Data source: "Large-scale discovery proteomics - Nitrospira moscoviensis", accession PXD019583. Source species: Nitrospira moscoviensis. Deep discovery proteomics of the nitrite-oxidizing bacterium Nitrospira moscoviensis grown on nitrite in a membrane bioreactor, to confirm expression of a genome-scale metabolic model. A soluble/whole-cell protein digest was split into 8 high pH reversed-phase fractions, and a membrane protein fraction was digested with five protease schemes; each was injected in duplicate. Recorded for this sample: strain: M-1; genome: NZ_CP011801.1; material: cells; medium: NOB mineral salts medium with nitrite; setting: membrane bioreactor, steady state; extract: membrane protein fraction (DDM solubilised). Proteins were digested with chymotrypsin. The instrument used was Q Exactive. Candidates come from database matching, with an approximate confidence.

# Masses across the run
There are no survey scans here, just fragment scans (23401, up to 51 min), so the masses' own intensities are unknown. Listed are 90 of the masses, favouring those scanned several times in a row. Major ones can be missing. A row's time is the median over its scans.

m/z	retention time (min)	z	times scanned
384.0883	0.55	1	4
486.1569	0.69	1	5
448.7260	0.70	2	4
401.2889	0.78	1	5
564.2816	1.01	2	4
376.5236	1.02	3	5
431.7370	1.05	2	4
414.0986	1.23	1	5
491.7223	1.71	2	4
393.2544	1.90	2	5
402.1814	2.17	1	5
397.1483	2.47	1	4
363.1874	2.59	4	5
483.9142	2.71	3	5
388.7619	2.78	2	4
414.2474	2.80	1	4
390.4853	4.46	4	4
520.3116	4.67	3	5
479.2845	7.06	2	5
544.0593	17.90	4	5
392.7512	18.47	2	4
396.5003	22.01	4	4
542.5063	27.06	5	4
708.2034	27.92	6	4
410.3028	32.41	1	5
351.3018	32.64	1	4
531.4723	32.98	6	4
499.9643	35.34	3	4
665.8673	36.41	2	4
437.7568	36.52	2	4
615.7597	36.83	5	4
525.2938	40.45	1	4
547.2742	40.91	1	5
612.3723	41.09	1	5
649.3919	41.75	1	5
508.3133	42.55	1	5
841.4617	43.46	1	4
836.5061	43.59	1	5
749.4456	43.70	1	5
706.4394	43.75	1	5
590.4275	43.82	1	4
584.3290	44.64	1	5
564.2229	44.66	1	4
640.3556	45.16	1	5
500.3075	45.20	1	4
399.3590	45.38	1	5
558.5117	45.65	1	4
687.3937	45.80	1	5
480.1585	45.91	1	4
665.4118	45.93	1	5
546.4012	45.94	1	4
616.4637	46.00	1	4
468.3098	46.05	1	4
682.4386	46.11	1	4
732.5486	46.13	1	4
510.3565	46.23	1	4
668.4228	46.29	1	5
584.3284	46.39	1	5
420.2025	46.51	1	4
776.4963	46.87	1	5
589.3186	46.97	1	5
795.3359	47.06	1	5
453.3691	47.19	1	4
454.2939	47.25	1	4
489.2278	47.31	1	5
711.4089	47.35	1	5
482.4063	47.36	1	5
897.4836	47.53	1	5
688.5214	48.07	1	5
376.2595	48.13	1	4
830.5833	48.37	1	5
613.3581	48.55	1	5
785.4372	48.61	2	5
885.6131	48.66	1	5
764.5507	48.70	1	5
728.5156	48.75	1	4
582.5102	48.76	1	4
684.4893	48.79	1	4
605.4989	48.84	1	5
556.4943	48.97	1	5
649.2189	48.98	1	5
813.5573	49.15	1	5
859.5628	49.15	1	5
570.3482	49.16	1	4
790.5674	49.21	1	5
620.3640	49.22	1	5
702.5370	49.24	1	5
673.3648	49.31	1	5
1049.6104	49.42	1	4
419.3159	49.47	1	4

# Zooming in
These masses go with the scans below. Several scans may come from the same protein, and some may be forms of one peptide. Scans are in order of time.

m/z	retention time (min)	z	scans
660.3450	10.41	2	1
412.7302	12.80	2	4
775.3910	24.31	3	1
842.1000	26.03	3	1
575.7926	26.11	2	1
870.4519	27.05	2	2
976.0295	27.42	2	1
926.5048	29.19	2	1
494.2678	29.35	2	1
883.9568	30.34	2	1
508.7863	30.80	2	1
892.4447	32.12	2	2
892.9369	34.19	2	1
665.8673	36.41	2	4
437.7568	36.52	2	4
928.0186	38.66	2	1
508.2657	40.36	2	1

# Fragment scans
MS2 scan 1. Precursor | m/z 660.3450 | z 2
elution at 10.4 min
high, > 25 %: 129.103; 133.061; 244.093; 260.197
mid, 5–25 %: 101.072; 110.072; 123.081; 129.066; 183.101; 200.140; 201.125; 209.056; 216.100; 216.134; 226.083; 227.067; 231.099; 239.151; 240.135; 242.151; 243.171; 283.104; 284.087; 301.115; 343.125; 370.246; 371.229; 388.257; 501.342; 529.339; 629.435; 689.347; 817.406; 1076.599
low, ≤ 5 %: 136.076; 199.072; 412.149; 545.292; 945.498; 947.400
Matches:
1. DQGSSSEKIQKL (99%)
Fragment annotation:
101.07  immonium Q
216.10  a2
226.08  b2-H2O
227.07  b2-NH3
243.17  y2-NH3
244.09  b2
260.20  y2
283.10  b3-H2O
284.09  b3-NH3
301.12  b3
370.25  y3-H2O
371.23  y3-NH3
388.26  y3
501.34  y4
629.44  y5
1076.60  y10

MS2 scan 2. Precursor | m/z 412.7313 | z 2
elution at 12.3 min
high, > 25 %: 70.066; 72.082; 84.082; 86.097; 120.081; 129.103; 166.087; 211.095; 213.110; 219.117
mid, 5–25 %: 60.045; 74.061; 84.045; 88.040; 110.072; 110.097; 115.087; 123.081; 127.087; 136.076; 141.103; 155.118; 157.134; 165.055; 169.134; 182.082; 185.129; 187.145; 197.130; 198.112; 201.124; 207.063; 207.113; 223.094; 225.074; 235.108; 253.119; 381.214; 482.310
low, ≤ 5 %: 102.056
Matches:
1. KLSTAASF (50%)
Fragment annotation:
60.05  immonium S
74.06  immonium T
84.08  immonium K-NH3
86.10  immonium L/I
120.08  immonium F
166.09  y1
235.11  y2-H2O
253.12  y2

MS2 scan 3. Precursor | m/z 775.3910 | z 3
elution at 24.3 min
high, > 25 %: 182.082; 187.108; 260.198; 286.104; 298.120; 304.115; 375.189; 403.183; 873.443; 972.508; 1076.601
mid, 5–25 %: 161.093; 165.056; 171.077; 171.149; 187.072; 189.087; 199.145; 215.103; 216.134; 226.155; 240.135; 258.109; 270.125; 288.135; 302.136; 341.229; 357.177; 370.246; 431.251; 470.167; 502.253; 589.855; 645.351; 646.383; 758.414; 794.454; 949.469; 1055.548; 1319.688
Matches:
1. TSDVVVAGEFDQGSSSEKIQKL (90%)
Fragment annotation:
161.09  a2
171.08  b2-H2O
189.09  b2
258.11  AGE internal
260.20  y2
286.10  b3-H2O
302.14  SDV internal
304.12  b3
357.18  VAGE internal
370.25  y3-H2O
375.19  a4
403.18  b4
502.25  b5
1076.60  y10
1319.69  y12

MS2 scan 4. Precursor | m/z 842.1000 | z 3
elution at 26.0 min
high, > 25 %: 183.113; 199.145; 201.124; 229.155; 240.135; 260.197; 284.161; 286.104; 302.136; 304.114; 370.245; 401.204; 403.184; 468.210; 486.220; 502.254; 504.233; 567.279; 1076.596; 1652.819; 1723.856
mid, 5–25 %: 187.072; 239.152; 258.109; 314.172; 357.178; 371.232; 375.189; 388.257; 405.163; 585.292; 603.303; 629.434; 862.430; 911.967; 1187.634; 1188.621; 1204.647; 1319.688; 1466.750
Relative to scan 3, the neutral mass is about 200.13 Da heavier. Shared peaks include scan 3's y2, y10 and y12. Shifted by that mass: scan 3's b3 to 504.23 (b5 here), b4 to 603.30 (b6 here).
Matches:
1. VTTSDVVVAGEFDQGSSSEKIQKL (99%)
Fragment annotation:
183.11  b2-H2O
187.07  GE internal
199.15  VV internal
201.12  b2
258.11  AGE internal
260.20  y2
284.16  b3-H2O
286.10  TSD-H2O internal
302.14  SDV internal
304.11  TSD internal
314.17  DVV internal
357.18  VAGE internal
370.25  y3-H2O
371.23  y3-NH3
388.26  y3
401.20  SDVV internal
403.18  TSDV internal
405.16  TTSD internal
486.22  b5-H2O
504.23  b5
585.29  b6-H2O
603.30  b6
629.43  y5
862.43  y16 2+
911.97  y17 2+
1076.60  y10
1187.63  y11-NH3
1204.65  y11
1319.69  y12
1466.75  y13
1652.82  y15
1723.86  y16

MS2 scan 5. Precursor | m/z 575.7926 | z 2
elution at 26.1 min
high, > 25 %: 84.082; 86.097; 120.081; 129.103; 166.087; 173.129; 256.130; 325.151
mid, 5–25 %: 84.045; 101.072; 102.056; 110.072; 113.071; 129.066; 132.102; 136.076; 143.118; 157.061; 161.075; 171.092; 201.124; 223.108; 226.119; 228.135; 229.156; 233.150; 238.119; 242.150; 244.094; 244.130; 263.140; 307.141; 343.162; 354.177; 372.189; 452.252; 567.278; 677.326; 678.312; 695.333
Matches:
1. (+27.99)-QVSLQDKTGF (90%)
Fragment annotation:
84.05  immonium Q-NH3
84.08  immonium K-NH3
86.10  immonium L/I
101.07  immonium Q
120.08  immonium F
129.07  a1
157.06  b1
166.09  y1
173.13  SL-CO internal
201.12  SL internal
223.11  y2
228.14  a2
238.12  b2-H2O
242.15  LQ internal
244.09  QD internal
244.13  DK internal
256.13  b2
325.15  b3-H2O
343.16  b3
372.19  QDK internal
452.25  y4
567.28  y5
677.33  y6-H2O
678.31  y6-NH3
695.33  y6

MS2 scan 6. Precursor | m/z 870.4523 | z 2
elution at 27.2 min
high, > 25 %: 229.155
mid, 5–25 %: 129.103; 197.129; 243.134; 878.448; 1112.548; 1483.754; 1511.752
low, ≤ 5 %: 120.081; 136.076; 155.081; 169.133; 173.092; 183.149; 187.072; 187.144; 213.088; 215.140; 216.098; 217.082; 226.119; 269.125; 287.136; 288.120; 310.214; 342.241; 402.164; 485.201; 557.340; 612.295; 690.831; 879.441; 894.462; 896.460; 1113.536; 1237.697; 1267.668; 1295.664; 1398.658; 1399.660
Matches:
1. TNAN(+0.98)TPDRLQQASLPL (70%)
2. TN(+0.98)ANTPDRLQQASLPL (20%)
Fragment annotation (first sequence):
187.07  AN(+0.98) internal
213.09  PD internal
216.10  b2
217.08  N(+0.98)T internal
229.16  y2
269.13  b3-H2O
287.14  b3
288.12  AN(+0.98)T internal
342.24  y3
402.16  b4
485.20  b5-H2O
612.30  b11-NH3 2+
690.83  b13-H2O 2+
1112.55  b10
1237.70  y11
1398.66  b13
1399.66  b13 isotope
1483.75  a14
1511.75  b14

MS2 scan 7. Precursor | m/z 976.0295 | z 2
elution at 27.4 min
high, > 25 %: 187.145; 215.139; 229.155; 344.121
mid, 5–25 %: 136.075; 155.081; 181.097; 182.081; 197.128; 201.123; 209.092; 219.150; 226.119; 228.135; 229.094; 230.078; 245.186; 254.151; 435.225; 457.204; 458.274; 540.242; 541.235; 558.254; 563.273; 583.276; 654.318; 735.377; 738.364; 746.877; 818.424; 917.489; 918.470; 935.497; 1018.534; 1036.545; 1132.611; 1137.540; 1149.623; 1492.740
Matches:
1. KNSKYNSLTINNDITLL (90%)
Fragment annotation:
136.08  immonium Y
226.12  b2-NH3
245.19  y2
344.12  NND internal
457.20  INND internal
458.27  b4
735.38  b6
738.36  b13-NH3 2+
746.88  b13 2+
917.49  b8-H2O
918.47  b8-NH3
935.50  b8
1018.53  b9-H2O
1036.55  b9
1132.61  b10-NH3
1149.62  b10
1492.74  b13

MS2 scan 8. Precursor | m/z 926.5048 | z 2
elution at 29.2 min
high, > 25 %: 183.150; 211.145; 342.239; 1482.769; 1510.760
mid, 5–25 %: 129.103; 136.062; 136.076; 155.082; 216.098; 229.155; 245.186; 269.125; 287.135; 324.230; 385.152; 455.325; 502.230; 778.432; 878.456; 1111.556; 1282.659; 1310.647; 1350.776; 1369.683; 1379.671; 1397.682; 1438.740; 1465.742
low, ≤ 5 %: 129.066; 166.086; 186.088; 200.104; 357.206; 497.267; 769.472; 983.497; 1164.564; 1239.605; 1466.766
Matches:
1. TNANTPDRLQQASLPLL (99%)
Fragment annotation:
216.10  b2
245.19  y2
269.13  b3-H2O
287.14  b3
324.23  y3-H2O
342.24  y3
455.33  y4
502.23  b5
983.50  b9
1111.56  b10
1239.61  b11
1282.66  a12
1310.65  b12
1350.78  y12
1369.68  a13
1379.67  b13-H2O
1397.68  b13
1482.77  a14
1510.76  b14

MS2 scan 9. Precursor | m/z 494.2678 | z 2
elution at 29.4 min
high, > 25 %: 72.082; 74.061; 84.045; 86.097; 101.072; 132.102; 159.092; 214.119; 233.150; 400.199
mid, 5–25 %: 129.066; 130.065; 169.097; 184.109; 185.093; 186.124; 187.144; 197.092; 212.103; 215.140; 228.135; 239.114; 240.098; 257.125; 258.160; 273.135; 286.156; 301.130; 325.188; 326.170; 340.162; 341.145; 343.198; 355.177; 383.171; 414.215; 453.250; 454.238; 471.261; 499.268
Matches:
1. VNWVQQTL (90%)
Fragment annotation:
72.08  immonium V
74.06  immonium T
84.05  immonium Q-NH3
86.10  immonium L/I
101.07  immonium Q
132.10  y1
159.09  immonium W
186.12  a2
197.09  b2-NH3
214.12  b2
215.14  y2-H2O
228.14  VQ internal
233.15  y2
257.13  QQ internal
258.16  WV-CO internal
273.14  NW-CO internal
286.16  WV internal
301.13  NW internal
343.20  y3-H2O
383.17  b3-NH3
400.20  b3
414.22  WVQ internal
471.26  y4-H2O
499.27  b4

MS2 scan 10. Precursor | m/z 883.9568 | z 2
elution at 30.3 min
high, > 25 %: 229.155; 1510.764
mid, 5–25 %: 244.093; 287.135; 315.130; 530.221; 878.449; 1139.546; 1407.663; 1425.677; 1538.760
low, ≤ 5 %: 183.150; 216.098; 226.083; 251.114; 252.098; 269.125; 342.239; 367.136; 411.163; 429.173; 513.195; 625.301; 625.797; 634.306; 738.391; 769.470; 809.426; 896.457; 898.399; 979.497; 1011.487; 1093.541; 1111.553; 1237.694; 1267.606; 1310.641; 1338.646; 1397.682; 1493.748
Matches:
1. (+27.99)-TNANTPDRLQQASLPL (85%)
Fragment annotation:
216.10  a2
226.08  b2-H2O
229.16  y2
244.09  b2
287.14  a3
315.13  b3
342.24  y3
411.16  b4-H2O
429.17  b4
513.20  b5-NH3
530.22  b5
625.30  b11-H2O 2+
625.80  b11-NH3 2+
634.31  b11 2+
738.39  PDRLQQ internal
898.40  b8
1011.49  b9
1111.55  a10
1139.55  b10
1237.69  y11
1267.61  b11
1310.64  a12
1338.65  b12
1397.68  a13
1407.66  b13-H2O
1425.68  b13
1510.76  a14
1538.76  b14

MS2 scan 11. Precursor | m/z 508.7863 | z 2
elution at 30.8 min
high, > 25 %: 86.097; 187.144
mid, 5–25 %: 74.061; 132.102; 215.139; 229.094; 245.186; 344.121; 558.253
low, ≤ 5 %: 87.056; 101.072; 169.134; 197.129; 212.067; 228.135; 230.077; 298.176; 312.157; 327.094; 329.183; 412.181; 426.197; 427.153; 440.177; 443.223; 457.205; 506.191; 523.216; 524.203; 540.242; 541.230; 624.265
Compared with scan 7, the neutral mass is about 934.49 Da lighter. Shared peaks include scan 7's y2. Moved by the same mass: scan 7's b10 to 215.14 (b2 here), b13 to 558.25 (b5 here).
Matches:
1. TINNDITLL (95%)
Fragment annotation:
74.06  a1
86.10  immonium L/I
87.06  immonium N
132.10  y1
187.14  a2
197.13  b2-H2O
215.14  b2
228.14  IN internal
229.09  NN internal
230.08  ND internal
245.19  y2
312.16  b3-NH3
329.18  b3
344.12  NND internal
426.20  b4-NH3
443.22  b4
457.21  INND internal
540.24  b5-H2O
541.23  b5-NH3
558.25  b5

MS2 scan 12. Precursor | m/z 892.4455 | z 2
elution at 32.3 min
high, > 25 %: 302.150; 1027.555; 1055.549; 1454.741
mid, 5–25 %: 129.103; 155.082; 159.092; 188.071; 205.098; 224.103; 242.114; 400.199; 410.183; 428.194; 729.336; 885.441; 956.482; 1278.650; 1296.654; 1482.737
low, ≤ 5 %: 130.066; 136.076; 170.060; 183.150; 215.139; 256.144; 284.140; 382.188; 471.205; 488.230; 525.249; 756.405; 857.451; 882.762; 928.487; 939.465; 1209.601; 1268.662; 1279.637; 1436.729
Matches:
1. SRIVNGEEAVPGSWPW (99%)
Fragment annotation:
155.08  PG internal
159.09  immonium W
205.10  y1
224.10  PGS-H2O internal
242.11  PGS internal
284.14  y2-H2O
302.15  y2
428.19  PGSW internal
488.23  y3
525.25  PGSWP internal
729.34  y6
756.41  b7
857.45  a8
885.44  b8
928.49  a9
956.48  b9
1027.56  a10
1055.55  b10
1268.66  a13
1278.65  b13-H2O
1279.64  b13-NH3
1296.65  b13
1454.74  a14
1482.74  b14

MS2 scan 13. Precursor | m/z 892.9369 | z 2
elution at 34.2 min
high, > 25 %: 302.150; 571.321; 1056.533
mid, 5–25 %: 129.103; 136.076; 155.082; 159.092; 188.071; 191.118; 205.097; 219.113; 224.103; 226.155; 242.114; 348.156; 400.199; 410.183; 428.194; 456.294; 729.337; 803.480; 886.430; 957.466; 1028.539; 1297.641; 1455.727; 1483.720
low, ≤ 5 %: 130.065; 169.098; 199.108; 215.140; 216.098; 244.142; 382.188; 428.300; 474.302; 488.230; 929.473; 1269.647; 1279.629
Compared with scan 12, the neutral mass is about 0.98 Da heavier. The peaks in common include scan 12's y1, y2, y3 and y6. Moved by the same mass: scan 12's b8 to 886.43, b9 to 957.47, b10 to 1056.53, b13 to 1297.64, b14 to 1483.72.
Matches:
1. SRIVN(+0.98)GEEAVPGSWPW (98%)
Fragment annotation:
155.08  PG internal
159.09  immonium W
205.10  y1
224.10  PGS-H2O internal
242.11  PGS internal
244.14  b2
302.15  y2
428.19  PGSW internal
428.30  a4
456.29  b4
488.23  y3
571.32  b5
729.34  y6
886.43  b8
929.47  a9
957.47  b9
1028.54  a10
1056.53  b10
1269.65  a13
1279.63  b13-H2O
1297.64  b13
1455.73  a14
1483.72  b14

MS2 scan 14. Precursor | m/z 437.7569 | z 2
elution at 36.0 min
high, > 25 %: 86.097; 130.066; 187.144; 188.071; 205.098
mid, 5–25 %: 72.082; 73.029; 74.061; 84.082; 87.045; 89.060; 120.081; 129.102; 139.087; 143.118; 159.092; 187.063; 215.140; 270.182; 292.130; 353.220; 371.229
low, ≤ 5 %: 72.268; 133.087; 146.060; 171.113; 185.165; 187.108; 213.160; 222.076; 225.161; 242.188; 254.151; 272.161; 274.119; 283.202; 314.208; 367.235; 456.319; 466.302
Matches:
1. TLVGIVSW (90%)
Fragment annotation:
72.08  immonium V
74.06  a1
86.10  immonium L/I
143.12  GI-CO internal
159.09  immonium W
171.11  GI internal
185.17  LV-CO internal
187.11  VS internal
187.14  a2
205.10  y1
213.16  LV internal
215.14  b2
270.18  LVG internal
274.12  y2-H2O
292.13  y2
314.21  b3
353.22  b4-H2O
371.23  b4
466.30  b5-H2O

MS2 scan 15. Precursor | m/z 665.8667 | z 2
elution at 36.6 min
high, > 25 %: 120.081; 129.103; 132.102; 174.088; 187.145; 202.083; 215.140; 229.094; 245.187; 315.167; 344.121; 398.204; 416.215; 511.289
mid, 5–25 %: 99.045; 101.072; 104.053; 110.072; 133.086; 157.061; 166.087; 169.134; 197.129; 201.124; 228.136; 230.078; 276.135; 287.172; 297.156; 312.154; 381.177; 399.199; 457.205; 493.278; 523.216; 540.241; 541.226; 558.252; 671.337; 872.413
Against scan 11, this peptide measures about 314.16 Da heavier. Shared peaks include that scan's y1 and y2. Moved by the same mass: scan 11's b5 to 872.41 (b8 here).
Matches:
1. NSLTINNDITLL (99%)
Fragment annotation:
132.10  y1
174.09  a2
202.08  b2
245.19  y2
287.17  a3
297.16  b3-H2O
315.17  b3
344.12  NND internal
398.20  b4-H2O
416.22  b4
457.21  INND internal
511.29  b5-H2O
872.41  b8

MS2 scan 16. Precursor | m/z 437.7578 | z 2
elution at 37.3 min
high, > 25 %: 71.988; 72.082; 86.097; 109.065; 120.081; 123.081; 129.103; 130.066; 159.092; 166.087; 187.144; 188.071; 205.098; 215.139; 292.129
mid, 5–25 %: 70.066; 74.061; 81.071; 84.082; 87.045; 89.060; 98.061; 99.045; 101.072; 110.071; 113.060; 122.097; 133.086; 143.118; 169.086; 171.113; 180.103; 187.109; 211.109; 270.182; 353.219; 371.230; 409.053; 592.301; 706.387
The same precursor as scan 14. Recurring here: that scan's b2, b4, y1 and y2.
Matches:
1. TLVGIVSW (85%)
Fragment annotation:
72.08  immonium V
74.06  a1
86.10  immonium L/I
159.09  immonium W
187.14  a2
205.10  y1
215.14  b2
270.18  LVG internal
292.13  y2
353.22  b4-H2O
371.23  b4

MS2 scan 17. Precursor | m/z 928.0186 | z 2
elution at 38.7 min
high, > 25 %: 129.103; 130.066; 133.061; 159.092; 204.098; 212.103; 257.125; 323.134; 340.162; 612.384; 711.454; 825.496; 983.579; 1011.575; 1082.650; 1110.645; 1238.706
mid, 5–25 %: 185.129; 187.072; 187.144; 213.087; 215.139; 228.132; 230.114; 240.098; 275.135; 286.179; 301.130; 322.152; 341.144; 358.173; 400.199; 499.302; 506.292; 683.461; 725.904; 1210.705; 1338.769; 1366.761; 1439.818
Matches:
1. ARVTALVNWVQQTLAAN (99%)
Fragment annotation:
133.06  y1
159.09  immonium W
185.13  AL internal
187.07  y2-NH3
187.14  TL-CO internal
204.10  y2
212.10  QT-H2O internal
215.14  TL internal
230.11  QT internal
257.13  y3-H2O
275.14  y3
286.18  TAL internal
301.13  NW internal
340.16  QQT-H2O internal
358.17  QQT internal
400.20  VNW internal
499.30  b5
506.29  b9 2+
612.38  b6
683.46  a7
711.45  b7
825.50  b8
983.58  a9
1011.58  b9
1082.65  a10
1110.65  b10
1210.71  a11
1238.71  b11
1338.77  a12
1366.76  b12

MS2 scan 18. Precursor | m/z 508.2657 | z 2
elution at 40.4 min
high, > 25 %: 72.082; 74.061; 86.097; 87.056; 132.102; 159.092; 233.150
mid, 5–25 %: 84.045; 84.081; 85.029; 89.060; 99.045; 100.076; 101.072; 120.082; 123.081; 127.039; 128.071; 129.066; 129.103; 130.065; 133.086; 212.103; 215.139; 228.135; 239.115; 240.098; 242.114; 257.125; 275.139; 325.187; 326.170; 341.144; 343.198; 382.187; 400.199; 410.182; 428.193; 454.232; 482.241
Against scan 9, this peptide measures about 28.00 Da heavier. The peaks in common include scan 9's y1 and y2. Shifted by that mass: that scan's b2 to 242.11, b3 to 428.19.
Matches:
1. (+27.99)-VNWVQQTL (80%)
Fragment annotation:
72.08  immonium V
74.06  immonium T
84.05  immonium Q-NH3
86.10  immonium L/I
87.06  immonium N
100.08  a1
101.07  immonium Q
128.07  b1
132.10  y1
159.09  immonium W
215.14  y2-H2O
228.14  VQ internal
233.15  y2
242.11  b2
257.13  QQ internal
343.20  y3-H2O
400.20  a3
410.18  b3-H2O
428.19  b3

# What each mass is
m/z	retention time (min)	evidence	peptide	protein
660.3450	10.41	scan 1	DQGSSSEKIQKL	Chymotrypsinogen A (P00766) of Bos taurus, a contaminant
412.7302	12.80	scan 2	KLSTAASF (only a guess)	Chymotrypsinogen A (P00766) of Bos taurus, a contaminant, if the peptide is right
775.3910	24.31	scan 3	TSDVVVAGEFDQGSSSEKIQKL	Chymotrypsinogen A (P00766) of Bos taurus, a contaminant
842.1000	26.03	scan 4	VTTSDVVVAGEFDQGSSSEKIQKL	Chymotrypsinogen A (P00766) of Bos taurus, a contaminant
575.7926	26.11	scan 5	(+27.99)-QVSLQDKTGF	Chymotrypsinogen A (P00766) of Bos taurus, a contaminant
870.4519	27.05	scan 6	TNAN(+0.98)TPDRLQQASLPL (site uncertain)	Chymotrypsinogen A (P00766) of Bos taurus, a contaminant
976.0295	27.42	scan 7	KNSKYNSLTINNDITLL	Chymotrypsinogen A (P00766) of Bos taurus, a contaminant
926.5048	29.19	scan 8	TNANTPDRLQQASLPLL	Chymotrypsinogen A (P00766) of Bos taurus, a contaminant
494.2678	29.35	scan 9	VNWVQQTL	Chymotrypsinogen A (P00766) of Bos taurus, a contaminant
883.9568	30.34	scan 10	(+27.99)-TNANTPDRLQQASLPL	Chymotrypsinogen A (P00766) of Bos taurus, a contaminant
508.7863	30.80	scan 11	TINNDITLL	Chymotrypsinogen A (P00766) of Bos taurus, a contaminant
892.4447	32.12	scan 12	SRIVNGEEAVPGSWPW	Chymotrypsinogen A (P00766) of Bos taurus, a contaminant
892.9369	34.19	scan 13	SRIVN(+0.98)GEEAVPGSWPW	Chymotrypsinogen A (P00766) of Bos taurus, a contaminant
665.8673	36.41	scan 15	NSLTINNDITLL	Chymotrypsinogen A (P00766) of Bos taurus, a contaminant
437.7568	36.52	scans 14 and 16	TLVGIVSW	Chymotrypsinogen A (P00766) of Bos taurus, a contaminant
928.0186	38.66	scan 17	ARVTALVNWVQQTLAAN	Chymotrypsinogen A (P00766) of Bos taurus, a contaminant
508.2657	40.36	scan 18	(+27.99)-VNWVQQTL (uncertain)	Chymotrypsinogen A (P00766) of Bos taurus, a contaminant, if the peptide is right

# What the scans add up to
- Scans 1, 3, 4, 5, 6, 7, 8, 9, 10, 11, 12, 13, 14, 15, 16 and 17: 13 peptides of Chymotrypsinogen A (P00766, Bos taurus), a common contaminant. These scans cover residues 14-39, 60-83, 90-106, 147-163, 208-215 and 229-245 of its 245 residues. Scans 2 and 18 may belong here too.